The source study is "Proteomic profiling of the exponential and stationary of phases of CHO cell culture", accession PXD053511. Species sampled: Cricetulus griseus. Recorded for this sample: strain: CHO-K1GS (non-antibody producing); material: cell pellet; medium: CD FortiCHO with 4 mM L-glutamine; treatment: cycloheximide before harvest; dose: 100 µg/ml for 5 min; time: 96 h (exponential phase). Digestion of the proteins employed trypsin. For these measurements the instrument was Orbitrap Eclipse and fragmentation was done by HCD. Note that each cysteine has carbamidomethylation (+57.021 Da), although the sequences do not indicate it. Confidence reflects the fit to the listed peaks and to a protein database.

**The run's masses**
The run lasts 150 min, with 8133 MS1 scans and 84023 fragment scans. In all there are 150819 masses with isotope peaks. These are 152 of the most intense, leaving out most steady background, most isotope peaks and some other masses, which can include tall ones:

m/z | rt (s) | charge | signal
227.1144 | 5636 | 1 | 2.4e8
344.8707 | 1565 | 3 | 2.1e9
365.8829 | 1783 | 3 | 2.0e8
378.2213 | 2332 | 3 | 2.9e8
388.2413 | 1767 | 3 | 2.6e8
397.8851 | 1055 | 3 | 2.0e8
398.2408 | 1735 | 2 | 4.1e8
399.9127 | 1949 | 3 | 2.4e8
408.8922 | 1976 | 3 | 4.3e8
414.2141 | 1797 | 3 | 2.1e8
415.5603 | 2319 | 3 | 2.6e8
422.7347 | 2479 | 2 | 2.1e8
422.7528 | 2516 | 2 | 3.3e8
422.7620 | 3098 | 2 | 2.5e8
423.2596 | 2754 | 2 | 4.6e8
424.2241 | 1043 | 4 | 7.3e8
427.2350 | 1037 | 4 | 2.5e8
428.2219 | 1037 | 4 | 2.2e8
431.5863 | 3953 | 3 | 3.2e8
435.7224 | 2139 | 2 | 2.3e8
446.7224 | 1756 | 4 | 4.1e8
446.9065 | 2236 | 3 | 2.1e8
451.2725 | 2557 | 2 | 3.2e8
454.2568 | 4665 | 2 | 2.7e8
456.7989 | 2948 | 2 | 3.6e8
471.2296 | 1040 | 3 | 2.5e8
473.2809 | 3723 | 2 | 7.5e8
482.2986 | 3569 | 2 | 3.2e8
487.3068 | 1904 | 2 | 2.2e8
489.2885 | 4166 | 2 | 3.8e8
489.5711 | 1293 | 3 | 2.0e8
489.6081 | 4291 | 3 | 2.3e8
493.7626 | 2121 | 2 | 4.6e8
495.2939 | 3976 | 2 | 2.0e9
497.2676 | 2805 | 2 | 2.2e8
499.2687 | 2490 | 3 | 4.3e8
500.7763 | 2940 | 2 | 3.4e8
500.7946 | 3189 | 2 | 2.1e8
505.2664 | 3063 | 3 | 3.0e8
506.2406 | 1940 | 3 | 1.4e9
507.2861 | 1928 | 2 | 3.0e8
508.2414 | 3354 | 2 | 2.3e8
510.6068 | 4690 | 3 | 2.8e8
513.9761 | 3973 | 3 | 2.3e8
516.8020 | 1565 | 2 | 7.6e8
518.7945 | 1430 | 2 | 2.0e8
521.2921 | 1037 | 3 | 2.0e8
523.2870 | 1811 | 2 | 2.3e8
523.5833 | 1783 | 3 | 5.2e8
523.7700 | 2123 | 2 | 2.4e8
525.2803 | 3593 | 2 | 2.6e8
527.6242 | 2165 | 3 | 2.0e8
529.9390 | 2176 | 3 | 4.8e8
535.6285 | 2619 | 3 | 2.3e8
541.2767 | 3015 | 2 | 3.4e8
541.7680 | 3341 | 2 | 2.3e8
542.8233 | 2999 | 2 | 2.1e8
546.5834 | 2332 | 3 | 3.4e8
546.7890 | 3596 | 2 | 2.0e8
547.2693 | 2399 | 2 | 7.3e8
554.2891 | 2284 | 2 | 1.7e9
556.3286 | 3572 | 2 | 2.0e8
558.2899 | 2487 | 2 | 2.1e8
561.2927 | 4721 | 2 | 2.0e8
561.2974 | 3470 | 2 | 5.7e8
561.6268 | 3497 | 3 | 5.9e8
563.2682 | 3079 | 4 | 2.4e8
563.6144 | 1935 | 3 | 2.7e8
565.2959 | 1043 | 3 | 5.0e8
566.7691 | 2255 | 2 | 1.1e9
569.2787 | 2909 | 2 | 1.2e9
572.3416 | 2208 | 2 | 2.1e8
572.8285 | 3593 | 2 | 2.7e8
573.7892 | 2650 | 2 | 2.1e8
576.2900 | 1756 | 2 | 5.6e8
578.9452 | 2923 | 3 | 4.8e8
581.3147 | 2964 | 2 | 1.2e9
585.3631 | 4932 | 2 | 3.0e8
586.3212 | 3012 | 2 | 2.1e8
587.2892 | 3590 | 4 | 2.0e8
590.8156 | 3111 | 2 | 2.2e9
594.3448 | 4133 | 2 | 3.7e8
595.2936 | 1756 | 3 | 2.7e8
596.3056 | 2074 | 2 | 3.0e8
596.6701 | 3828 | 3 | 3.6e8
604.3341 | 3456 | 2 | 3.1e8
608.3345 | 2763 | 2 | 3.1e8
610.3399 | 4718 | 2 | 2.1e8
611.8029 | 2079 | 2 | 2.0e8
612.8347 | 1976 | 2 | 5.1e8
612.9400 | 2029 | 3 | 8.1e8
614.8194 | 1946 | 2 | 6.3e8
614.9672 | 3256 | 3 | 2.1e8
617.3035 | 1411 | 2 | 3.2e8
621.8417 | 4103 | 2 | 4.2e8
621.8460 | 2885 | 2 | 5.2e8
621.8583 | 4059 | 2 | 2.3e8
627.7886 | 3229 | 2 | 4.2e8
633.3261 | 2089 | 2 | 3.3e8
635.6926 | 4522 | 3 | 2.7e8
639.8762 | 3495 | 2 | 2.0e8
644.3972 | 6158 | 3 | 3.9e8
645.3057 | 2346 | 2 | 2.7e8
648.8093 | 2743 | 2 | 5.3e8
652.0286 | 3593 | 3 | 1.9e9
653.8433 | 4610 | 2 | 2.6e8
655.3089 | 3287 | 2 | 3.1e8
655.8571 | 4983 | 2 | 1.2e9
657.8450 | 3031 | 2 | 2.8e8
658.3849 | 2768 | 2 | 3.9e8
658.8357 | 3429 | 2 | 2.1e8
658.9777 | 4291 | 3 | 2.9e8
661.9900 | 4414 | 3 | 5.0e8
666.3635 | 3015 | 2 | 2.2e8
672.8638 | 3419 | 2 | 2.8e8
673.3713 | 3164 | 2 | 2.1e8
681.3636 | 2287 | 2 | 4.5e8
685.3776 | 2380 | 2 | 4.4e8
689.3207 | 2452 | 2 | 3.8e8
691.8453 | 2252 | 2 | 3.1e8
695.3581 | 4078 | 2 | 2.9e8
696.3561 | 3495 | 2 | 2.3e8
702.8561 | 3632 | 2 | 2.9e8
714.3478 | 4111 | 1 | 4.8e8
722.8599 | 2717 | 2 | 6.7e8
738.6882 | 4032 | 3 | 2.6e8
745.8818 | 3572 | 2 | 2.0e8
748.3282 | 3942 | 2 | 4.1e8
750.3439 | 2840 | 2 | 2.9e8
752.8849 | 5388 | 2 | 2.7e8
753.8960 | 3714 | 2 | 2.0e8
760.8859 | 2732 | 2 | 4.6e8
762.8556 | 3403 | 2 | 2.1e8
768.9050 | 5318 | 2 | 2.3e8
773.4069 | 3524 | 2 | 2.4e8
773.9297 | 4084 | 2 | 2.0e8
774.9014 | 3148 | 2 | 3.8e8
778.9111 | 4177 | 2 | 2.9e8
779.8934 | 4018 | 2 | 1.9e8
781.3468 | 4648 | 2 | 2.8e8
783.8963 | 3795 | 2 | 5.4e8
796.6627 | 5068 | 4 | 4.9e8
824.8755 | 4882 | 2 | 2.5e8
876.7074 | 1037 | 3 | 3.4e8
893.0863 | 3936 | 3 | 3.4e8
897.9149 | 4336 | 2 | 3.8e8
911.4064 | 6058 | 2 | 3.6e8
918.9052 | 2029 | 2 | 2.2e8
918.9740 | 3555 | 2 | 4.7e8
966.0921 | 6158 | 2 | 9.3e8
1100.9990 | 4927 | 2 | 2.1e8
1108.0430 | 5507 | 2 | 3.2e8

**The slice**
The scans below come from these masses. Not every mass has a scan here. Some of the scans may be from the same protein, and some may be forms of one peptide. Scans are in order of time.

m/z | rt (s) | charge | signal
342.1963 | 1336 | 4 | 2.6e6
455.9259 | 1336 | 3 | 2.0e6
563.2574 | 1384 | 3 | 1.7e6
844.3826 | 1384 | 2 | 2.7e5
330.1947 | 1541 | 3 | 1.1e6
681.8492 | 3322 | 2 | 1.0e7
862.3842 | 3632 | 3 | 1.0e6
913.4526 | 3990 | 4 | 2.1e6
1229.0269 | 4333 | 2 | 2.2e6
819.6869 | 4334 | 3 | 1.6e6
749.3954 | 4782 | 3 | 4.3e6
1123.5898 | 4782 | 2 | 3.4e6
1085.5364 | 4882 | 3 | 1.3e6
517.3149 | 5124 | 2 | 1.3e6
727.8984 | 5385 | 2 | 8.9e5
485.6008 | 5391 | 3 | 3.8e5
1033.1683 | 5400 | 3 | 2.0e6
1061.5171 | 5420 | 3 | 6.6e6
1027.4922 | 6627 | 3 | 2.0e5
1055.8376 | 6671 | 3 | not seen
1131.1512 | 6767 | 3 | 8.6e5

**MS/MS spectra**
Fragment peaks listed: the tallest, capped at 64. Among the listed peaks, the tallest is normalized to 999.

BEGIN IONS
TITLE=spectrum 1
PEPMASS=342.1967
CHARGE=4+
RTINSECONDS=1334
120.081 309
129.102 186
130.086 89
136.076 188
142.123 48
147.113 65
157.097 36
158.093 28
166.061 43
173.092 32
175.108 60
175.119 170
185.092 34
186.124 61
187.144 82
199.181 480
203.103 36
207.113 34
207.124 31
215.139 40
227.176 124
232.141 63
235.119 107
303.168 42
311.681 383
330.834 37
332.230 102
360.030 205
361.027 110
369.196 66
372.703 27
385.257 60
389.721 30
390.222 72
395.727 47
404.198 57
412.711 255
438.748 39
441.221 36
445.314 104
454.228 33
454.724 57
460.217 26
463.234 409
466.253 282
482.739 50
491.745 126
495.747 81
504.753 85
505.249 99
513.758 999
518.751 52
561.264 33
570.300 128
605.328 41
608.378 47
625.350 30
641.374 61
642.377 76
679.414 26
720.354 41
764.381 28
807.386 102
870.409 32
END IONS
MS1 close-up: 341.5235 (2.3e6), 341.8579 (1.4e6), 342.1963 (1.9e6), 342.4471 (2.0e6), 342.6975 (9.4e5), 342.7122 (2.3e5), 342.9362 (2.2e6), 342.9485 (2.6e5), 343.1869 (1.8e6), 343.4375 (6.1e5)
Peak annotations: 175.12 -> y1 +R, 232.14 -> y2 +G, 369.20 -> y3 +H, 466.25 -> y4 +P, 311.68 -> y5^2+ +R, 412.71 -> y7^2+ +SD, 463.23 -> y8^2+ +T, 513.76 -> y9^2+ +T, 570.30 -> y10^2+ +I, 227.18 -> b2 +IL, 158.09 -> y1-17, 605.33 -> y5-17, 303.17 -> y5-17^2+, 720.35 -> y6-17, 807.39 -> y7-17, 404.20 -> y7-17^2+, 454.23 -> y8-18^2+, 454.72 -> y8-17^2+, 504.75 -> y9-18^2+, 505.25 -> y9-17^2+, 199.18 -> a2, 175.11 -> int. TT-28, 185.09 -> int. TT-18, 187.14 -> int. IT-28, 203.10 -> int. TT, 207.12 -> int. PH-28, 215.14 -> int. IT, 235.12 -> int. PH, 460.22 -> int. TSDR
Possible peptides:
1. ILITTSDRPHGR - 99%
Likely interfering peptide: MKETAEAYLGKK [z=4] - 147.11 -> y1, 332.23 -> y3, 445.31 -> y4, 608.38 -> y5, 679.41 -> y6

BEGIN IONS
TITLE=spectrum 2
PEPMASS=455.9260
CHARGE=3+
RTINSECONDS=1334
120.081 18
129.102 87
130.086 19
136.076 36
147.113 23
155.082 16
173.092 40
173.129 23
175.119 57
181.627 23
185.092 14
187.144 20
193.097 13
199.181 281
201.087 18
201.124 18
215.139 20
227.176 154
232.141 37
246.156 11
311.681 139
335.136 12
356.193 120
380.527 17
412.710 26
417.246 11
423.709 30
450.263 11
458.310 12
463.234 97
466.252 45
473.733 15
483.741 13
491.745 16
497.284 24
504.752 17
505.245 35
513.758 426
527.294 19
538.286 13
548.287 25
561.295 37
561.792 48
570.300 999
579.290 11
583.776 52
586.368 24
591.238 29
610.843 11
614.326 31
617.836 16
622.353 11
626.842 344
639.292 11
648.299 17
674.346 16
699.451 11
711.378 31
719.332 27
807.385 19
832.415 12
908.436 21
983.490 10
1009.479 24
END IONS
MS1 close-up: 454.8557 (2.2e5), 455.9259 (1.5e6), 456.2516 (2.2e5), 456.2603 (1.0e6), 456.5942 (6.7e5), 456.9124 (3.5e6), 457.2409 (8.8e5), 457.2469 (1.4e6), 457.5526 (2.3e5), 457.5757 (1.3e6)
Same neutral mass as scan 1, in a different charge state and at about the same time. The peaks in common include that scan's y1, y2, y4, y5^2+, y7^2+, y8^2+, y9^2+ and y10^2+.
Peak annotations: 175.12 -> y1 +R, 232.14 -> y2 +G, 466.25 -> y4 +PH, 622.35 -> y5 +R, 311.68 -> y5^2+, 412.71 -> y7^2+ +SD, 463.23 -> y8^2+ +T, 513.76 -> y9^2+ +T, 570.30 -> y10^2+ +I, 626.84 -> y11^2+ +L, 227.18 -> b2 +IL, 807.39 -> y7-17, 908.44 -> y8-17, 1009.48 -> y9-17, 504.75 -> y9-18^2+, 505.25 -> y9-17^2+, 561.30 -> y10-18^2+, 561.79 -> y10-17^2+, 617.84 -> y11-18^2+, 199.18 -> a2, 187.14 -> int. IT-28, 215.14 -> int. IT
Possible peptides:
1. ILITTSDRPHGR - 99%

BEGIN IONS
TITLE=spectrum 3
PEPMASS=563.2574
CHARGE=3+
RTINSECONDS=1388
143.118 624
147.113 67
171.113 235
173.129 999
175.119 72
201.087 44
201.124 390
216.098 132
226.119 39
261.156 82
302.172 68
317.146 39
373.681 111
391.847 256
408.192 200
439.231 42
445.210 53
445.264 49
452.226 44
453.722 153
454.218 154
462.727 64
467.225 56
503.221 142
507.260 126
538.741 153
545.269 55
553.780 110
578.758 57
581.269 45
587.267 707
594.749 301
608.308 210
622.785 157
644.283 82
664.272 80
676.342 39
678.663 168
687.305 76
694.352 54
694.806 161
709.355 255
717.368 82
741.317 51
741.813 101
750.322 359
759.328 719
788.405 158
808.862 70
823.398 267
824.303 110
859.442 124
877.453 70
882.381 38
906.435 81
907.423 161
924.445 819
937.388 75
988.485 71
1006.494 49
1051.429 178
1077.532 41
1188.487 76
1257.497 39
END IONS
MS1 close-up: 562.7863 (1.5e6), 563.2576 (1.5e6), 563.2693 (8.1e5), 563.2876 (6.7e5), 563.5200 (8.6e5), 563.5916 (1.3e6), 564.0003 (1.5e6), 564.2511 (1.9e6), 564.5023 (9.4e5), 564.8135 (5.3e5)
Peak annotations: 147.11 -> y1 +K, 261.16 -> y2 +N, 664.27 -> y5 +CNE, 824.30 -> y6 +C, 937.39 -> y7 +L, 1051.43 -> y8 +N, 1188.49 -> y9 +H, 594.75 -> y9^2+, 644.28 -> y10^2+ +V, 694.81 -> y11^2+ +T, 759.33 -> y12^2+ +E, 808.86 -> y13^2+ +V, 171.11 -> b2 +AV, 750.32 -> y12-18^2+, 143.12 -> a2, 452.23 -> int. TVHN, 467.23 -> int. ETVH
Possible peptides:
1. AVETVHNLCCNENK - 99%
Likely interfering peptide: SITNTTVCTK [z=2] - 201.12 -> b2, 302.17 -> b3, 408.19 -> y3, 507.26 -> y4, 608.31 -> y5, 709.36 -> y6, 823.40 -> y7, 924.45 -> y8

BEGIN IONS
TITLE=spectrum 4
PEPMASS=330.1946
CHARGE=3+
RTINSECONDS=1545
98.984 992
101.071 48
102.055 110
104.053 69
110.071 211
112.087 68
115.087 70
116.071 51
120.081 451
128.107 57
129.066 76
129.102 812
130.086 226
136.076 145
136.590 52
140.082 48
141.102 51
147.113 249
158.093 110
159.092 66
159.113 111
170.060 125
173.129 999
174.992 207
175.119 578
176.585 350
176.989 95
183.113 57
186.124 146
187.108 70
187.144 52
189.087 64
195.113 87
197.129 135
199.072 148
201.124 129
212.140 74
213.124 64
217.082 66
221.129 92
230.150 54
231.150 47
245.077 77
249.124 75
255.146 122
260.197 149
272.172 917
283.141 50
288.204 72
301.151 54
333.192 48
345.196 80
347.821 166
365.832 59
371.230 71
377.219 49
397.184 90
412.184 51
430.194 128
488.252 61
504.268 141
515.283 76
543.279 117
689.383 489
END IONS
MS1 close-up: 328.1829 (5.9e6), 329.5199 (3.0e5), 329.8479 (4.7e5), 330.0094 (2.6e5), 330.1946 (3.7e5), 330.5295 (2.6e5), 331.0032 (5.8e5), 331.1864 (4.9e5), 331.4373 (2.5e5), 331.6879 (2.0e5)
Peak annotations: 147.11 -> y1 +K, 260.20 -> y2 +L, 504.27 -> y4 +DE, 689.38 -> y6 +GK, 345.20 -> y6^2+, 187.11 -> b2 +VS, 129.10 -> y1-18, 130.09 -> y1-17, 371.23 -> y3-18, 159.11 -> a2, 102.06 -> imm. E
Possible peptides:
1. VSIGKDELK - 90%

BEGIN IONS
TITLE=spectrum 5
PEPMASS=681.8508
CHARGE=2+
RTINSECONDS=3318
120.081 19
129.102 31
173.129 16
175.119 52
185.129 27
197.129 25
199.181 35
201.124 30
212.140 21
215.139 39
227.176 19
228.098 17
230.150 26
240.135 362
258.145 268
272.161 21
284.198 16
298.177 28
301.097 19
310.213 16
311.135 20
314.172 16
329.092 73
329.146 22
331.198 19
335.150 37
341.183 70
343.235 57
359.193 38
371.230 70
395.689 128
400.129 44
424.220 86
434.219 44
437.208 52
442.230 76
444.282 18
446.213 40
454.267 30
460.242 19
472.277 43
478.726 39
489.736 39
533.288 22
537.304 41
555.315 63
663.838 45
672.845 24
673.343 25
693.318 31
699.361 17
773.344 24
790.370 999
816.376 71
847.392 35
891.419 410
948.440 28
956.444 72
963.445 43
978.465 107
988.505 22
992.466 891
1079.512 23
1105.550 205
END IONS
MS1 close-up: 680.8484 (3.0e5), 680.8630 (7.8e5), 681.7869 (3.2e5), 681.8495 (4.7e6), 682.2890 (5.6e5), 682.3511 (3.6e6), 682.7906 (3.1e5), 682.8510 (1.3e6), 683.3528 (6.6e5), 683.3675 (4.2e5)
Peak annotations: 175.12 -> y1 +R, 335.15 -> y2 +C, 434.22 -> y3 +V, 533.29 -> y4 +V, 693.32 -> y5 +C, 790.37 -> y6 +P, 395.69 -> y6^2+, 891.42 -> y7 +T, 446.21 -> y7^2+, 992.47 -> y8 +T, 1105.55 -> y9 +I, 258.15 -> b3 +GSI, 371.23 -> b4 +I, 472.28 -> b5 +T, 773.34 -> y6-17, 437.21 -> y7-18^2+, 240.14 -> b3-18, 454.27 -> b5-18, 555.32 -> b6-18, 230.15 -> a3, 343.24 -> a4, 444.28 -> a5, 672.85 -> prec-18^2+, 173.13 -> int. SI-28, 197.13 -> int. IT-18, 199.18 -> int. II-28, 201.12 -> int. SI, 215.14 -> int. IT, 227.18 -> int. II, 673.34 -> prec-18^2+ iso1
Possible peptides:
1. GSIITTPCVVCR - 99%

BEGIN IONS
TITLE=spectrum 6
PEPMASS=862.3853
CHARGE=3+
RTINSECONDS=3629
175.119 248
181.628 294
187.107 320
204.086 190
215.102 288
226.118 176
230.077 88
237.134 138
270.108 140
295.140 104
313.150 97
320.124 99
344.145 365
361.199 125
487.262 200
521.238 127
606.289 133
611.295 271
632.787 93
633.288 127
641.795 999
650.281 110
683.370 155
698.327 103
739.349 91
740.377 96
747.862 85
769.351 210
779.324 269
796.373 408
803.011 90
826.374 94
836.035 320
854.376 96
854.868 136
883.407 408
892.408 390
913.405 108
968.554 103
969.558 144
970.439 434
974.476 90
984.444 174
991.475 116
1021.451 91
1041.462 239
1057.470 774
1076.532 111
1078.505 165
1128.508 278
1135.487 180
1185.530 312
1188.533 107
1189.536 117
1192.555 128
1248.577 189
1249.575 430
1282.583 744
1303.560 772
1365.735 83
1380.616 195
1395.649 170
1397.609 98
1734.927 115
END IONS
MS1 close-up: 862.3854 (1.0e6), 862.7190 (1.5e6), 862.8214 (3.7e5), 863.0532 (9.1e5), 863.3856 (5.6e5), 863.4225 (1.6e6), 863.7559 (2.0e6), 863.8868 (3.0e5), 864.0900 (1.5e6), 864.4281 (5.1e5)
Peak annotations: 175.12 -> y1 +R, 361.20 -> y2 +W, 611.30 -> y4 +SY, 739.35 -> y5 +Q, 796.37 -> y6 +G, 883.41 -> y7 +S, 970.44 -> y8 +S, 1057.47 -> y9 +S, 1128.51 -> y10 +A, 1185.53 -> y11 +G, 1282.58 -> y12 +P, 641.80 -> y12^2+, 1397.61 -> y13 +D, 606.29 -> b5, 769.35 -> b6 +Y, 826.37 -> b7 +G, 913.41 -> b8 +S, 984.44 -> b9 +A, 1041.46 -> b10 +G, 521.24 -> b10^2+, 1188.53 -> b11 +F, 1303.56 -> b12 +D, 632.79 -> y12-18^2+, 226.12 -> int. PGA, 270.11 -> int. DPG, 313.15 -> int. PGAS, 320.12 -> int. GFD, 633.29 -> y12-18^2+ iso1, 1189.54 -> b11 iso1
Possible peptides:
1. KQYDAYGSAGFDPGASSSGQSYWR - 99%

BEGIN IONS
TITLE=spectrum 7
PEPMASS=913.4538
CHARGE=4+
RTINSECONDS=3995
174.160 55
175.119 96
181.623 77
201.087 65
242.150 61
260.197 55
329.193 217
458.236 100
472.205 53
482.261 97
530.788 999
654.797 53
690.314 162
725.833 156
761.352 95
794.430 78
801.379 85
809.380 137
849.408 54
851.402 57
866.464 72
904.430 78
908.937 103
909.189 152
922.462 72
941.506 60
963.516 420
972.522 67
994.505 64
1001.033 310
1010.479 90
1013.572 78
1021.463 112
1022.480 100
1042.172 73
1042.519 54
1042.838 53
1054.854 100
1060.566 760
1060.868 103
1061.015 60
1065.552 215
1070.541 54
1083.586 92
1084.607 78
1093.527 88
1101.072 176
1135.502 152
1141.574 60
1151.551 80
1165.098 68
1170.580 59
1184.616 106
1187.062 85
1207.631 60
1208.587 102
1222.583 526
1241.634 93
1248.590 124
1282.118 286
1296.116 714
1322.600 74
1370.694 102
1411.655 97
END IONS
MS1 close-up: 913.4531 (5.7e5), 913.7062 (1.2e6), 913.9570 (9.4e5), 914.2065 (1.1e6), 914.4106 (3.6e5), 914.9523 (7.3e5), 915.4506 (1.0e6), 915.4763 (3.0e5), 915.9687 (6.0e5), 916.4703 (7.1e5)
Peak annotations: 260.20 -> y2 +IK, 866.46 -> y8, 963.52 -> y9 +P, 482.26 -> y9^2+, 1060.57 -> y10 +P, 530.79 -> y10^2+, 1207.63 -> y11 +F, 972.52 -> y20^2+, 1001.03 -> y21^2+ +G, 1065.55 -> y22^2+ +E, 1101.07 -> y23^2+ +A, 1165.10 -> y25^2+ +GA, 472.21 -> b5, 1093.53 -> b11, 1322.60 -> b14 +GGD, 690.31 -> b15^2+ +G, 725.83 -> b16^2+ +A, 761.35 -> b17^2+ +A, 1010.48 -> b22^2+, 1151.55 -> b26^2+, 1187.06 -> b27^2+ +A, 1222.58 -> b28^2+ +A, 1296.12 -> b29^2+ +F, 909.19 -> prec-17^4+, 201.09 -> int. AE
Possible peptides:
1. AAAEEPREPAAGGDGAAEGGVRPGGAAAFPPGFSVSEIK - 90%

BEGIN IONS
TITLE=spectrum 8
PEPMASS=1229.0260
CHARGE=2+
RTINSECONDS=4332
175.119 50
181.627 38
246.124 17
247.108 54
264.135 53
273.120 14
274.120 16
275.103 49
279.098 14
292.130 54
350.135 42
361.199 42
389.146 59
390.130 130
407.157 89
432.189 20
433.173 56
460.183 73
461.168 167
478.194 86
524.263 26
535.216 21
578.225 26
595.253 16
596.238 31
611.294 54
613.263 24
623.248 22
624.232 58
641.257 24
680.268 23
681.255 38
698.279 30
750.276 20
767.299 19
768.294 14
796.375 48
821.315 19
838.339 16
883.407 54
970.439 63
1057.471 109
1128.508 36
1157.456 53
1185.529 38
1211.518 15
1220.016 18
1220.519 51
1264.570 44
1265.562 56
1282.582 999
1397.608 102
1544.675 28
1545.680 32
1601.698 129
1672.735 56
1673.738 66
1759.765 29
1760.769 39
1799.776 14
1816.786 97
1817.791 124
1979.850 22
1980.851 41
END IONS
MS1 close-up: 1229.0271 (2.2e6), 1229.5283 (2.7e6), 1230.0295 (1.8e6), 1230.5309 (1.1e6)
Compared with scan 6, this peptide measures about 128.10 Da lighter. Recurring here: scan 6's y6, y7, y8, y9, y10, y11, y12 and y13. Shifted by that mass: scan 6's b5 to 478.19 (b4 here), b6 to 641.26 (b5 here), b7 to 698.28 (b6 here).
Peak annotations: 175.12 -> y1 +R, 361.20 -> y2 +W, 524.26 -> y3 +Y, 611.29 -> y4 +S, 796.38 -> y6 +GQ, 883.41 -> y7 +S, 970.44 -> y8 +S, 1057.47 -> y9 +S, 1128.51 -> y10 +A, 1185.53 -> y11 +G, 1282.58 -> y12 +P, 1397.61 -> y13 +D, 1544.68 -> y14 +F, 1601.70 -> y15 +G, 1672.74 -> y16 +A, 1759.77 -> y17 +S, 1816.79 -> y18 +G, 1979.85 -> y19 +Y, 292.13 -> b2 +QY, 407.16 -> b3 +D, 478.19 -> b4 +A, 641.26 -> b5 +Y, 698.28 -> b6 +G, 1264.57 -> y12-18, 1265.56 -> y12-17, 1799.78 -> y18-17, 274.12 -> b2-18, 275.10 -> b2-17, 389.15 -> b3-18, 390.13 -> b3-17, 460.18 -> b4-18, 461.17 -> b4-17, 623.25 -> b5-18, 624.23 -> b5-17, 680.27 -> b6-18, 681.26 -> b6-17, 767.30 -> b7-18, 838.34 -> b8-18, 1157.46 -> b11-18, 264.14 -> a2, 613.26 -> a5, 1220.02 -> prec-18^2+, 1220.52 -> prec-17^2+, 273.12 -> int. SGQ, 279.10 -> int. YD, 350.14 -> int. YDA, 1545.68 -> y14 iso1, 1673.74 -> y16 iso1, 1760.77 -> y17 iso1, 1817.79 -> y18 iso1, 1980.85 -> y19 iso1
Possible peptides:
1. QYDAYGSAGFDPGASSSGQSYWR - 99%

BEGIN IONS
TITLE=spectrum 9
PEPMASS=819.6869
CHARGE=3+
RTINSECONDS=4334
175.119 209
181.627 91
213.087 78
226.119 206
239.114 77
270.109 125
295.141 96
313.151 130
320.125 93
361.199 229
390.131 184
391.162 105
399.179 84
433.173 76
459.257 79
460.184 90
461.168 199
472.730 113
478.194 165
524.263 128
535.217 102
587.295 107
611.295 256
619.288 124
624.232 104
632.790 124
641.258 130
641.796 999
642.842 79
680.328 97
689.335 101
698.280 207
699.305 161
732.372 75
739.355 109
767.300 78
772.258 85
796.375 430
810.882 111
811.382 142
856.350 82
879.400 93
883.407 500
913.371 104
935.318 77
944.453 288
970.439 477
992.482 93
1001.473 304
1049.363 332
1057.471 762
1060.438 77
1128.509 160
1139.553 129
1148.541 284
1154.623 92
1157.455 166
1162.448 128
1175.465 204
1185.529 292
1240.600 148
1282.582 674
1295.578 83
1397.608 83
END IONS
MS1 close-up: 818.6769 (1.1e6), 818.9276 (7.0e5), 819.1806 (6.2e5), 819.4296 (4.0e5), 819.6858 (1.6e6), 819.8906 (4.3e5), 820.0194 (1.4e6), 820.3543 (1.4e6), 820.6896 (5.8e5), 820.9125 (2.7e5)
The same neutral mass as scan 8, in a different charge state and at about the same time. The peaks in common include that scan's y6, y7, y8, y9, y10, y11, y12 and y13.
Peak annotations: 175.12 -> y1 +R, 361.20 -> y2 +W, 524.26 -> y3 +Y, 611.30 -> y4 +S, 739.36 -> y5 +Q, 796.38 -> y6 +G, 883.41 -> y7 +S, 970.44 -> y8 +S, 1057.47 -> y9 +S, 1128.51 -> y10 +A, 1185.53 -> y11 +G, 1282.58 -> y12 +P, 641.80 -> y12^2+, 1397.61 -> y13 +D, 699.31 -> y13^2+, 478.19 -> b4, 641.26 -> b5 +Y, 698.28 -> b6 +G, 856.35 -> b8 +SA, 913.37 -> b9 +G, 1060.44 -> b10 +F, 1175.47 -> b11 +D, 632.79 -> y12-18^2+, 390.13 -> b3-17, 460.18 -> b4-18, 461.17 -> b4-17, 624.23 -> b5-17, 767.30 -> b7-18, 1157.46 -> b11-18, 213.09 -> int. DP, 226.12 -> int. PGA, 270.11 -> int. DPG, 313.15 -> int. PGAS, 320.13 -> int. GFD, 391.16 -> int. AGFD
Possible peptides:
1. QYDAYGSAGFDPGASSSGQSYWR - 99%
Likely interfering peptide: DMHGDSEYNIM[+15.9949]FGPDICGPGTK [z=3] - 459.26 -> y5, 619.29 -> y6, 732.37 -> y7, 772.26 -> b7, 935.32 -> b8, 944.45 -> y9, 1001.47 -> y10, 1049.36 -> b9, 1148.54 -> y11, 1162.45 -> b10, 1295.58 -> y12

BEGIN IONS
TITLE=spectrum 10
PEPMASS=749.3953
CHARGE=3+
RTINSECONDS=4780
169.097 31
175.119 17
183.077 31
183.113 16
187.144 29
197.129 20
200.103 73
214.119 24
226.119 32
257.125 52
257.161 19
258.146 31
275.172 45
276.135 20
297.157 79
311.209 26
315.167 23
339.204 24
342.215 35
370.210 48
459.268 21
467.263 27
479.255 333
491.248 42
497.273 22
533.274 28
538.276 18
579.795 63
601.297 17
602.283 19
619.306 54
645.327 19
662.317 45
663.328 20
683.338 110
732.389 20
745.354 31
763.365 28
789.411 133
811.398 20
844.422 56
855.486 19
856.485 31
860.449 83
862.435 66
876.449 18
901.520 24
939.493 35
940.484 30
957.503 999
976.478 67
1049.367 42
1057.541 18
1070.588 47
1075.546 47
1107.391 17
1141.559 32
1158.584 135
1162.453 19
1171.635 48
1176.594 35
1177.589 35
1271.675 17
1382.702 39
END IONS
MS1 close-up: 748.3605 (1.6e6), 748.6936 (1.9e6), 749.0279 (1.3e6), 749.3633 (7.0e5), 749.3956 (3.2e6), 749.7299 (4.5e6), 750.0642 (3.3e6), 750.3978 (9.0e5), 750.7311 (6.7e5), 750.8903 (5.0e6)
Peak annotations: 275.17 -> y2 +QK, 491.25 -> y4 +TD, 619.31 -> y5 +Q, 732.39 -> y6 +I, 789.41 -> y7 +G, 860.45 -> y8 +A, 957.50 -> y9 +P, 479.26 -> y9^2+, 1070.59 -> y10 +I, 1171.64 -> y11 +T, 200.10 -> b2 +AQ, 257.13 -> b3 +G, 370.21 -> b4 +L, 533.27 -> b5 +Y, 662.32 -> b6 +E, 763.37 -> b7 +T, 862.44 -> b8 +V, 976.48 -> b9 +N, 1075.55 -> b10 +V, 1176.59 -> b11 +T, 257.16 -> y2-18, 258.15 -> y2-17, 601.30 -> y5-18, 602.28 -> y5-17, 939.49 -> y9-18, 940.48 -> y9-17, 183.08 -> b2-17, 745.35 -> b7-18, 844.42 -> b8-18, 1057.54 -> b10-18, 1158.58 -> b11-18, 1271.68 -> b12-18, 342.22 -> a4, 169.10 -> int. PA, 214.12 -> int. VN, 226.12 -> int. PAG, 297.16 -> int. TVN-18, 315.17 -> int. TVN, 339.20 -> int. IPAG, 467.26 -> int. PAGIQ, 1177.59 -> b11 iso1
Possible peptides:
1. AQGLYETVNVTIPAGIQTDQK - 99%

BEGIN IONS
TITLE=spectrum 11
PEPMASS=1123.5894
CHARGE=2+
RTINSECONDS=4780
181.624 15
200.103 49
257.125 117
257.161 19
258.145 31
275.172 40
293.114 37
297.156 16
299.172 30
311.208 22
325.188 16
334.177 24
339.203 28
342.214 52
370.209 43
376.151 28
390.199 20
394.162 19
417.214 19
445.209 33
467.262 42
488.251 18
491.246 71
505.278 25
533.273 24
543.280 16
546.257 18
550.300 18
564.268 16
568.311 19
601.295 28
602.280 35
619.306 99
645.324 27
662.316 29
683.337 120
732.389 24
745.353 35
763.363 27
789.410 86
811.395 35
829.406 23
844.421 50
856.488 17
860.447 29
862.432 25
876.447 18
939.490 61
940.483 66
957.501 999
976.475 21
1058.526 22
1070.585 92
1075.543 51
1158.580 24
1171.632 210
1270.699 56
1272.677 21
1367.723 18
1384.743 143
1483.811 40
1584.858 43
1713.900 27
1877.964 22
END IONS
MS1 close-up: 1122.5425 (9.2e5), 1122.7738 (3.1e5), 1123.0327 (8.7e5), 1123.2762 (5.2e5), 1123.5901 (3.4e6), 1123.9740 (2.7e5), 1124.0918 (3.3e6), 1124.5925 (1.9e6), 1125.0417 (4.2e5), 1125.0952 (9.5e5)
The same neutral mass as scan 10, at another charge and at about the same time. Shared peaks include scan 10's y4, y5, y6, y7, y8, y9, y10 and y11.
Peak annotations: 275.17 -> y2 +QK, 390.20 -> y3 +D, 491.25 -> y4 +T, 619.31 -> y5 +Q, 732.39 -> y6 +I, 789.41 -> y7 +G, 860.45 -> y8 +A, 957.50 -> y9 +P, 1070.59 -> y10 +I, 1171.63 -> y11 +T, 1270.70 -> y12 +V, 1384.74 -> y13 +N, 1483.81 -> y14 +V, 1584.86 -> y15 +T, 1713.90 -> y16 +E, 200.10 -> b2 +AQ, 257.13 -> b3 +G, 370.21 -> b4 +L, 533.27 -> b5 +Y, 662.32 -> b6 +E, 763.36 -> b7 +T, 862.43 -> b8 +V, 976.48 -> b9 +N, 1075.54 -> b10 +V, 257.16 -> y2-18, 258.15 -> y2-17, 601.30 -> y5-18, 602.28 -> y5-17, 939.49 -> y9-18, 940.48 -> y9-17, 1367.72 -> y13-17, 745.35 -> b7-18, 844.42 -> b8-18, 1058.53 -> b10-17, 1158.58 -> b11-18, 342.21 -> a4, 505.28 -> a5, 293.11 -> int. YE, 299.17 -> int. QGL, 334.18 -> int. GLY, 339.20 -> int. IPAG, 376.15 -> int. YET-18, 394.16 -> int. YET, 467.26 -> int. PAGIQ, 568.31 -> int. PAGIQT
Possible peptides:
1. AQGLYETVNVTIPAGIQTDQK - 99%

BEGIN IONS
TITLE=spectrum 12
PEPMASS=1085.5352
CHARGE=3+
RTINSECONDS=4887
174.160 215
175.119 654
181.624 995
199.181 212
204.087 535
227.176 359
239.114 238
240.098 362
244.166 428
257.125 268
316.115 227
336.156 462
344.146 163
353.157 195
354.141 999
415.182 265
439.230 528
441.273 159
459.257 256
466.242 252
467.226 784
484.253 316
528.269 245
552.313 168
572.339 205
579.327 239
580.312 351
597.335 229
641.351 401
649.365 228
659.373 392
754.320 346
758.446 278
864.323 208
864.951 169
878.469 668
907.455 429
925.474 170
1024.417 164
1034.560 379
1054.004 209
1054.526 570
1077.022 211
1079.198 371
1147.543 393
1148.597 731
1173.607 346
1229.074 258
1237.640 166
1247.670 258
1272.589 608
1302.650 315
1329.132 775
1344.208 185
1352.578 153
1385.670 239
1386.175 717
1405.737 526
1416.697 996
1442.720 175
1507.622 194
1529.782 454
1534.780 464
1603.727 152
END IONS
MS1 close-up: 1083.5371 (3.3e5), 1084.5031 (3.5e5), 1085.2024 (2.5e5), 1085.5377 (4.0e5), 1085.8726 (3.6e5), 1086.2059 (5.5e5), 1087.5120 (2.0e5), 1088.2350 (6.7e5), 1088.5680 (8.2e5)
Peak annotations: 175.12 -> y1 +R, 649.37 -> y6, 878.47 -> y8 +TQ, 1034.56 -> y10 +GV, 1148.60 -> y11 +N, 1247.67 -> y12 +V, 1405.74 -> y14 +GT, 1534.78 -> y15 +E, 925.47 -> y18^2+ +TDV, 1147.54 -> y22^2+, 1229.07 -> y23^2+ +Y, 1272.59 -> y24^2+ +S, 1329.13 -> y25^2+ +L, 1385.67 -> y26^2+ +I, 257.13 -> b2 +QQ, 484.25 -> b4 +NL, 597.34 -> b5 +I, 239.11 -> b2-18, 240.10 -> b2-17, 353.16 -> b3-18, 354.14 -> b3-17, 466.24 -> b4-18, 467.23 -> b4-17, 579.33 -> b5-18, 580.31 -> b5-17, 1603.73 -> b14-17, 1079.20 -> prec-18^3+, 199.18 -> int. LI-28, 227.18 -> int. LI, 316.12 -> int. AED, 344.15 -> int. DVE, 1386.18 -> y26^2+ iso1
Possible peptides:
1. QQNLILSYAEDETDVEGTVNGVTQTSTGKR selected as M+1 - 99%

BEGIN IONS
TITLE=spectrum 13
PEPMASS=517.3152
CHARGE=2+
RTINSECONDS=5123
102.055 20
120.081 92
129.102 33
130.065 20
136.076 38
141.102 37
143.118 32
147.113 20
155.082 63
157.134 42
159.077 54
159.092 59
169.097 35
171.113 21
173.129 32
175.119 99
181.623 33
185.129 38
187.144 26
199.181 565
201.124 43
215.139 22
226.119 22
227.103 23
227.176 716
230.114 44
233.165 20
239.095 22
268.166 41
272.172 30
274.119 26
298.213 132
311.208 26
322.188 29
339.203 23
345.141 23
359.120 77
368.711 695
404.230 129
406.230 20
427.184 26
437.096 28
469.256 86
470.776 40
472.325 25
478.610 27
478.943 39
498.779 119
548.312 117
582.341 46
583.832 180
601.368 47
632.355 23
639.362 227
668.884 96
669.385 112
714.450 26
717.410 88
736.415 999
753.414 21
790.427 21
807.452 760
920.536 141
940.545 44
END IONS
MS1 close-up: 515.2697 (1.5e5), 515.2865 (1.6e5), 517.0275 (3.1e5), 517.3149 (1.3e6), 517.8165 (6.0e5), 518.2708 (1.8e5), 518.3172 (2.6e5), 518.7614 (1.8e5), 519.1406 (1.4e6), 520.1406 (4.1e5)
Peak annotations: 175.12 -> y1 +R, 322.19 -> y2 +F, 469.26 -> y3 +F, 582.34 -> y4 +I, 639.36 -> y5 +G, 736.42 -> y6 +P, 368.71 -> y6^2+, 807.45 -> y7 +A, 404.23 -> y7^2+, 920.54 -> y8 +L, 227.18 -> b2 +IL, 298.21 -> b3 +A, 790.43 -> y7-17, 199.18 -> a2, 141.10 -> int. AP-28, 143.12 -> int. GI-28, 155.08 -> int. PG, 157.13 -> int. LA-28, 169.10 -> int. AP, 171.11 -> int. GI, 185.13 -> int. LA, 226.12 -> int. APG, 268.17 -> int. PGI, 339.20 -> int. LAPG, 120.08 -> imm. F
Possible peptides:
1. ILAPGIFFR - 99%

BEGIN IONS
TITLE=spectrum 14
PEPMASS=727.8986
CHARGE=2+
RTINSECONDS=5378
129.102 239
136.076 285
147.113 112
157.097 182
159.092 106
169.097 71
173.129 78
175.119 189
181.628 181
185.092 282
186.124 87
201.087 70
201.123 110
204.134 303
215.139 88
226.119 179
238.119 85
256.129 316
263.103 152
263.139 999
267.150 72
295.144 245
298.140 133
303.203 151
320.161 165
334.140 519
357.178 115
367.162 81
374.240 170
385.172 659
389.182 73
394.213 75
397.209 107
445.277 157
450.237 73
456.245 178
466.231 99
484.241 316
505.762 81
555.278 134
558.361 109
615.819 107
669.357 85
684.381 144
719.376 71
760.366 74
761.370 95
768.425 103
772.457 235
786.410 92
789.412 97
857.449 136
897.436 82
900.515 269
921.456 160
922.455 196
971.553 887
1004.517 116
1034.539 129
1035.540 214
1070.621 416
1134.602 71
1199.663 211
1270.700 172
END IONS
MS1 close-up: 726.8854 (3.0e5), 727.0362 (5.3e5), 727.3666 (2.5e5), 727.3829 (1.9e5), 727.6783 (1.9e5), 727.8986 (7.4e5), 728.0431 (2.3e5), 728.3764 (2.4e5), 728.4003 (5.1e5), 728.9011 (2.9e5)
Peak annotations: 147.11 -> y1 +K, 204.13 -> y2 +G, 303.20 -> y3 +V, 374.24 -> y4 +A, 445.28 -> y5 +A, 558.36 -> y6 +L, 772.46 -> y8 +DV, 900.52 -> y9 +Q, 971.55 -> y10 +A, 1070.62 -> y11 +V, 1199.66 -> y12 +E, 1270.70 -> y13 +A, 684.38 -> y14^2+ +P, 185.09 -> b2 +SP, 256.13 -> b3 +A, 385.17 -> b4 +E, 484.24 -> b5 +V, 555.28 -> b6 +A, 897.44 -> b9 +QDV, 129.10 -> y1-18, 186.12 -> y2-18, 238.12 -> b3-18, 367.16 -> b4-18, 466.23 -> b5-18, 157.10 -> a2, 357.18 -> a4, 456.25 -> a5, 169.10 -> int. PA, 201.09 -> int. AE, 298.14 -> int. PAE, 397.21 -> int. PAEV
Possible peptides:
1. SPAEVAQDVLAAVGK - 99%

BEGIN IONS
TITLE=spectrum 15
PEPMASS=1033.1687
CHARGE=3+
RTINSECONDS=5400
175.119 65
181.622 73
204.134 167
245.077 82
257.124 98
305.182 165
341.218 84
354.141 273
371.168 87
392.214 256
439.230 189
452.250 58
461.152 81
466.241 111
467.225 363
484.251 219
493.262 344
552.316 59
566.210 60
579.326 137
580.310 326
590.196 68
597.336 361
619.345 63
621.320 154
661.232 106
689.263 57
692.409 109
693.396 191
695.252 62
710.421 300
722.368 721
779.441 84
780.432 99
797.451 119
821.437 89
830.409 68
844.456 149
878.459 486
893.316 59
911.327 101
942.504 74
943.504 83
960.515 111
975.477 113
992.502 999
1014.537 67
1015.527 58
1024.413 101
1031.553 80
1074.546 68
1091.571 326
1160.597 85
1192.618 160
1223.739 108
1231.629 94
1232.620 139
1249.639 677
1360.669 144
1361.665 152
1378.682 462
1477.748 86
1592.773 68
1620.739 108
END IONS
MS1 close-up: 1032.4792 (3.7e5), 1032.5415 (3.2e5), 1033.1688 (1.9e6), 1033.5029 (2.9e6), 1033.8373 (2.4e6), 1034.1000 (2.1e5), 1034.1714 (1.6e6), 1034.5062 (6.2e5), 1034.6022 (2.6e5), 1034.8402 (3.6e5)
Peak annotations: 204.13 -> y2 +GK, 305.18 -> y3 +T, 392.21 -> y4 +S, 493.26 -> y5 +T, 621.32 -> y6 +Q, 722.37 -> y7 +T, 821.44 -> y8 +V, 878.46 -> y9 +G, 992.50 -> y10 +N, 1091.57 -> y11 +V, 1192.62 -> y12 +T, 1249.64 -> y13 +G, 1378.68 -> y14 +E, 1477.75 -> y15 +V, 1592.77 -> y16 +D, 257.12 -> b2 +QQ, 371.17 -> b3 +N, 484.25 -> b4 +L, 597.34 -> b5 +I, 710.42 -> b6 +L, 797.45 -> b7 +S, 960.52 -> b8 +Y, 1031.55 -> b9 +A, 1160.60 -> b10 +E, 1620.74 -> b14, 975.48 -> y10-17, 1074.55 -> y11-17, 1231.63 -> y13-18, 1232.62 -> y13-17, 1360.67 -> y14-18, 1361.67 -> y14-17, 354.14 -> b3-17, 466.24 -> b4-18, 467.23 -> b4-17, 579.33 -> b5-18, 580.31 -> b5-17, 692.41 -> b6-18, 693.40 -> b6-17, 779.44 -> b7-18, 780.43 -> b7-17, 942.50 -> b8-18, 245.08 -> int. ED, 341.22 -> int. NLI, 461.15 -> int. DETD, 943.50 -> b8-18 iso1
Possible peptides:
1. QQNLILSYAEDETDVEGTVNGVTQTSTGK - 99%

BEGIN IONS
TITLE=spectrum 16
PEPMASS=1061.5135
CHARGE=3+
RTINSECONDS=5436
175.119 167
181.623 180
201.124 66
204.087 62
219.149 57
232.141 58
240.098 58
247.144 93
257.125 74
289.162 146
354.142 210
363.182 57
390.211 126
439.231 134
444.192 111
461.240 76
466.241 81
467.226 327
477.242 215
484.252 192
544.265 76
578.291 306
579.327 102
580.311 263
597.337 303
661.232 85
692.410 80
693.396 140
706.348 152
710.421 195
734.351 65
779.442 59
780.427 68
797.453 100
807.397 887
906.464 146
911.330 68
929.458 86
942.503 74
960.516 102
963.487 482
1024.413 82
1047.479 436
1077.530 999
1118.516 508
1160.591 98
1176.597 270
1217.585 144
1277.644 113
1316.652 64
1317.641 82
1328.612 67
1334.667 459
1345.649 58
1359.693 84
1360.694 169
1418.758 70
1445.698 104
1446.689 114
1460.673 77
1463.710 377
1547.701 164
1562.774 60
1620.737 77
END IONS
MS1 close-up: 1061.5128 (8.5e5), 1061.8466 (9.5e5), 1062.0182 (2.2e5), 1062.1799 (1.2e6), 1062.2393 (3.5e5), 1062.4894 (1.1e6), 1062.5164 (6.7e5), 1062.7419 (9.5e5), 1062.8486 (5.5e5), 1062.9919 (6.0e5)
Peak annotations: 175.12 -> y1 +R, 232.14 -> y2 +G, 289.16 -> y3 +G, 390.21 -> y4 +T, 477.24 -> y5 +S, 578.29 -> y6 +T, 706.35 -> y7 +Q, 807.40 -> y8 +T, 906.46 -> y9 +V, 963.49 -> y10 +G, 1077.53 -> y11 +N, 1176.60 -> y12 +V, 1277.64 -> y13 +T, 1334.67 -> y14 +G, 1463.71 -> y15 +E, 1562.77 -> y16 +V, 257.13 -> b2 +QQ, 484.25 -> b4 +NL, 597.34 -> b5 +I, 710.42 -> b6 +L, 797.45 -> b7 +S, 960.52 -> b8 +Y, 1160.59 -> b10 +AE, 1620.74 -> b14, 1316.65 -> y14-18, 1317.64 -> y14-17, 1445.70 -> y15-18, 1446.69 -> y15-17, 240.10 -> b2-17, 354.14 -> b3-17, 466.24 -> b4-18, 467.23 -> b4-17, 579.33 -> b5-18, 580.31 -> b5-17, 692.41 -> b6-18, 693.40 -> b6-17, 779.44 -> b7-18, 780.43 -> b7-17, 942.50 -> b8-18, 201.12 -> int. LS
Possible peptides:
1. QQNLILSYAEDETDVEGTVNGVTQTSTGGR - 99%
Likely interfering peptide: FVVDLSDQVAPTDIEEGMR [z=2] - 247.14 -> b2, 363.18 -> y3, 461.24 -> b4, 734.35 -> y6, 1047.48 -> y9, 1118.52 -> y10, 1217.59 -> y11, 1345.65 -> y12, 1460.67 -> y13, 1547.70 -> y14

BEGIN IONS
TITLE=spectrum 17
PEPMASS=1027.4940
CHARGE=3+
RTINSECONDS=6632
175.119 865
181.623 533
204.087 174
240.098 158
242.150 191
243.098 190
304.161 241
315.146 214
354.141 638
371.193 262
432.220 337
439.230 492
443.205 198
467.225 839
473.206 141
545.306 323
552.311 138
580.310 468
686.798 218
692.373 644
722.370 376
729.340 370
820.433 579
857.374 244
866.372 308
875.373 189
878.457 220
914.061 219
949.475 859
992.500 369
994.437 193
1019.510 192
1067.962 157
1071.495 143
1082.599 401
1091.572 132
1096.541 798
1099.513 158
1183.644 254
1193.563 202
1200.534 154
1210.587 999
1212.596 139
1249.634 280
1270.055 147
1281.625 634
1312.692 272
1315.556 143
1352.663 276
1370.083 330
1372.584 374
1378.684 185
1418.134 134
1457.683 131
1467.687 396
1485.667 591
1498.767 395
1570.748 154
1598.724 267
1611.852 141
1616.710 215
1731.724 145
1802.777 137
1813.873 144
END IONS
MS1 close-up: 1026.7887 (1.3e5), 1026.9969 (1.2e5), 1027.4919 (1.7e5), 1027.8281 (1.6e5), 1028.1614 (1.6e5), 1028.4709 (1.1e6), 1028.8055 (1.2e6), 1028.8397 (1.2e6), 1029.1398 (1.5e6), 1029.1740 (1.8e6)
Against scan 15, this peptide measures about 17.02 Da lighter. Recurring here: that scan's y7, y9, y10, y11, y13 and y14. Moved by the same mass: scan 15's b2 to 240.10, b3 to 354.14, b4 to 467.23, b5 to 580.31.
Peak annotations: 722.37 -> y7, 878.46 -> y9 +GV, 992.50 -> y10 +N, 1091.57 -> y11 +V, 1249.63 -> y13 +GT, 1378.68 -> y14 +E, 240.10 -> b2 +[-17.0265]-QQ, 354.14 -> b3 +N, 467.23 -> b4 +L, 580.31 -> b5 +I, 439.23 -> a4, 552.31 -> a5
Possible peptides:
1. [-17.0265]-QQNLILSYAEDETDVEGTVNGVTQTSTGK - 90%
Likely interfering peptide: FTLDCTHPVEDGIMDAANFEQFLQER [z=3] - 175.12 -> y1, 304.16 -> y2, 432.22 -> y3, 545.31 -> y4, 692.37 -> y5, 820.43 -> y6, 875.37 -> b7, 949.48 -> y7, 1071.50 -> b9, 1096.54 -> y8, 1200.53 -> b10, 1210.59 -> y9, 1281.63 -> y10, 1315.56 -> b11, 1352.66 -> y11, 1372.58 -> b12, 1467.69 -> y12, 1485.67 -> b13, 1598.72 -> y13, 1616.71 -> b14, 1802.78 -> b16

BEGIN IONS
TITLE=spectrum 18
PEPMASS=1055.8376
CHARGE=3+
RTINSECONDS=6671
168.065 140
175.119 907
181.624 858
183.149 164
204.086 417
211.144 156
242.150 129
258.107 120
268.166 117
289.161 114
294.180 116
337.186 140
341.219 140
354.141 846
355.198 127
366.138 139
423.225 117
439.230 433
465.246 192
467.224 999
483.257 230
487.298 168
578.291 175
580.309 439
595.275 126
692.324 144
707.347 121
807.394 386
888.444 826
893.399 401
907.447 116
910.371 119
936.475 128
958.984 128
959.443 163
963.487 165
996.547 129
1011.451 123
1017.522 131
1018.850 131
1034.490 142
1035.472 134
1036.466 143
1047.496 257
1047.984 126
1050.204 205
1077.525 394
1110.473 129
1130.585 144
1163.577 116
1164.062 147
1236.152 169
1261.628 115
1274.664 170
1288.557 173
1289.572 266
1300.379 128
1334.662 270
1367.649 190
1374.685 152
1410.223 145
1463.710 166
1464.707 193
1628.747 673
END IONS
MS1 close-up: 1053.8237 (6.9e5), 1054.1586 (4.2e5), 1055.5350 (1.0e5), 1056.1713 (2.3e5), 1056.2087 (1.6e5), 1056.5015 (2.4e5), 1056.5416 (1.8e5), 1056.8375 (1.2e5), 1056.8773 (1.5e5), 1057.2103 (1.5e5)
Against scan 16, the neutral mass is about 17.03 Da lighter. The peaks in common include scan 16's y1, y3, y6, y8, y10, y11, y14 and y15. Moved by the same mass: scan 16's b4 to 467.22, b5 to 580.31.
Peak annotations: 175.12 -> y1 +R, 289.16 -> y3 +GG, 578.29 -> y6 +TST, 807.39 -> y8 +TQ, 963.49 -> y10 +GV, 1077.53 -> y11 +N, 1334.66 -> y14 +GTV, 1463.71 -> y15 +E, 354.14 -> b3 +[-17.0265]-QQN, 467.22 -> b4 +L, 580.31 -> b5 +I, 888.44 -> y9-18, 439.23 -> a4, 341.22 -> int. NLI, 1464.71 -> y15 iso1
Possible peptides:
1. [-17.0265]-QQNLILSYAEDETDVEGTVNGVTQTSTGGR - 90%

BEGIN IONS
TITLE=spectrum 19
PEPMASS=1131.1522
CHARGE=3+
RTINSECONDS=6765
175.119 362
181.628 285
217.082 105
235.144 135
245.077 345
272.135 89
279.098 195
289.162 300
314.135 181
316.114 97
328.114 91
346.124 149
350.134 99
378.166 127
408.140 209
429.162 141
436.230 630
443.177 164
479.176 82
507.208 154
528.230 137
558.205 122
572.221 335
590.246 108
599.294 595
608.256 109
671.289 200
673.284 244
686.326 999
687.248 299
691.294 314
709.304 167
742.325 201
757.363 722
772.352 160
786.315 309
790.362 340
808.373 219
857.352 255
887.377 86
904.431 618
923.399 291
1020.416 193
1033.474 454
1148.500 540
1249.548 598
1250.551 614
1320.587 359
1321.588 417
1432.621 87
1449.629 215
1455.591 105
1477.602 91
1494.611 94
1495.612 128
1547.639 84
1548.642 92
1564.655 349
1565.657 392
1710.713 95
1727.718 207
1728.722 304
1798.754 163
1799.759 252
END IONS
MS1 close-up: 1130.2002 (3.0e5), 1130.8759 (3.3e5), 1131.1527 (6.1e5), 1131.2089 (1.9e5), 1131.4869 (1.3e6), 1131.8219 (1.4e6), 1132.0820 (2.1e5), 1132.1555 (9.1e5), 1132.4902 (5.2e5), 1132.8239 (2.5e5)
Peak annotations: 175.12 -> y1 +R, 289.16 -> y2 +N, 436.23 -> y3 +F, 599.29 -> y4 +Y, 686.33 -> y5 +S, 757.36 -> y6 +A, 904.43 -> y7 +F, 1033.47 -> y8 +E, 1148.50 -> y9 +D, 1249.55 -> y10 +T, 1320.59 -> y11 +A, 1449.63 -> y12 +E, 1564.66 -> y13 +D, 1727.72 -> y14 +Y, 1798.75 -> y15 +A, 378.17 -> b3 +VYD, 507.21 -> b4 +E, 608.26 -> b5 +T, 709.30 -> b6 +T, 808.37 -> b7 +V, 923.40 -> b8 +D, 1494.61 -> b13, 272.14 -> y2-17, 1547.64 -> y13-17, 590.25 -> b5-18, 691.29 -> b6-18, 790.36 -> b7-18, 235.14 -> a2, 217.08 -> int. TD, 245.08 -> int. DE, 279.10 -> int. YD, 314.14 -> int. DPT, 316.11 -> int. DEA, 328.11 -> int. DET-18, 346.12 -> int. DET, 350.13 -> int. AYD, 408.14 -> int. YDE, 429.16 -> int. DPTD, 443.18 -> int. PTDE, 479.18 -> int. AYDE, 572.22 -> int. PTDEE, 671.29 -> int. PTDEEV, 1250.55 -> y10 iso1, 1321.59 -> y11 iso1, 1495.61 -> b13 iso1, 1548.64 -> y13-17 iso1, 1565.66 -> y13 iso1, 1728.72 -> y14 iso1, 1799.76 -> y15 iso1
Possible peptides:
1. VYDETTVDPTDEEVAYDEATDEFASYFNR - 99%

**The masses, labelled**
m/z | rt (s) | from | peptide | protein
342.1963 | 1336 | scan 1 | ILITTSDRPHGR | Rpf1
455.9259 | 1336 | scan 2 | ILITTSDRPHGR | Rpf1
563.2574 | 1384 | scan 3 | AVETVHNLCCNENK | Negative elongation factor complex member C/D, Th1l (A0A8C2MF80)
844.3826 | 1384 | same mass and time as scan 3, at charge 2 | AVETVHNLCCNENK | Negative elongation factor complex member C/D, Th1l (A0A8C2MF80)
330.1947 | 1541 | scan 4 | VSIGKDELK | Negative elongation factor complex member C/D, Th1l (A0A8C2MF80)
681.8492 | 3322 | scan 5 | GSIITTPCVVCR | Dnaja3
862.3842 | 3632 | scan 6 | KQYDAYGSAGFDPGASSSGQSYWR | Dnaja3
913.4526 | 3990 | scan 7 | AAAEEPREPAAGGDGAAEGGVRPGGAAAFPPGFSVSEIK | Rpf1
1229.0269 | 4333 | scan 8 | QYDAYGSAGFDPGASSSGQSYWR | Dnaja3
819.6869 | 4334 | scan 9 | QYDAYGSAGFDPGASSSGQSYWR | Dnaja3
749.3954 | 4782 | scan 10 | AQGLYETVNVTIPAGIQTDQK | Dnaja3
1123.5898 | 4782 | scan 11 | AQGLYETVNVTIPAGIQTDQK | Dnaja3
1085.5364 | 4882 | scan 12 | QQNLILSYAEDETDVEGTVNGVTQTSTGKR selected as M+1 | a variant or close relative of Dnaja3
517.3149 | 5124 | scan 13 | ILAPGIFFR | Dhrs7b
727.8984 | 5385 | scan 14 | SPAEVAQDVLAAVGK | Dhrs7b
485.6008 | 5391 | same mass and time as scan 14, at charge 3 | SPAEVAQDVLAAVGK | Dhrs7b
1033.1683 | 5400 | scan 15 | QQNLILSYAEDETDVEGTVNGVTQTSTGK | a variant or close relative of Dnaja3
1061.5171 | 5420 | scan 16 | QQNLILSYAEDETDVEGTVNGVTQTSTGGR | Dnaja3
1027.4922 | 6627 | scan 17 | [-17.0265]-QQNLILSYAEDETDVEGTVNGVTQTSTGK | a variant or close relative of Dnaja3
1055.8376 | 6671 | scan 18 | [-17.0265]-QQNLILSYAEDETDVEGTVNGVTQTSTGGR | Dnaja3
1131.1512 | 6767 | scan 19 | VYDETTVDPTDEEVAYDEATDEFASYFNR | Rpf1

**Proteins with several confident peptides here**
- Scans 1, 2, 7 and 19: 3 peptides of Ribosome production factor 1 (Rpf1, A0A8C2LAI2). These scans cover residues 20-58, 110-138 and 144-155 of its 349 residues.
- Scans 3 and 4: 2 peptides of Negative elongation factor complex member C/D, Th1l (A0A8C2MF80). These scans cover residues 396-404 and 409-422 of its 610 residues.
- Scans 5, 6, 8, 9, 10, 11, 12, 15, 16, 17 and 18: 7 peptides of DnaJ homolog subfamily A member 3, mitochondrial (Dnaja3, A0A8C2QMJ0) or of its close relatives.
- Scans 13 and 14: 2 peptides of Dehydrogenase/reductase SDR family member 7B (Dhrs7b, A0A8C2QP69). These scans cover residues 268-282 and 302-310 of its 325 residues.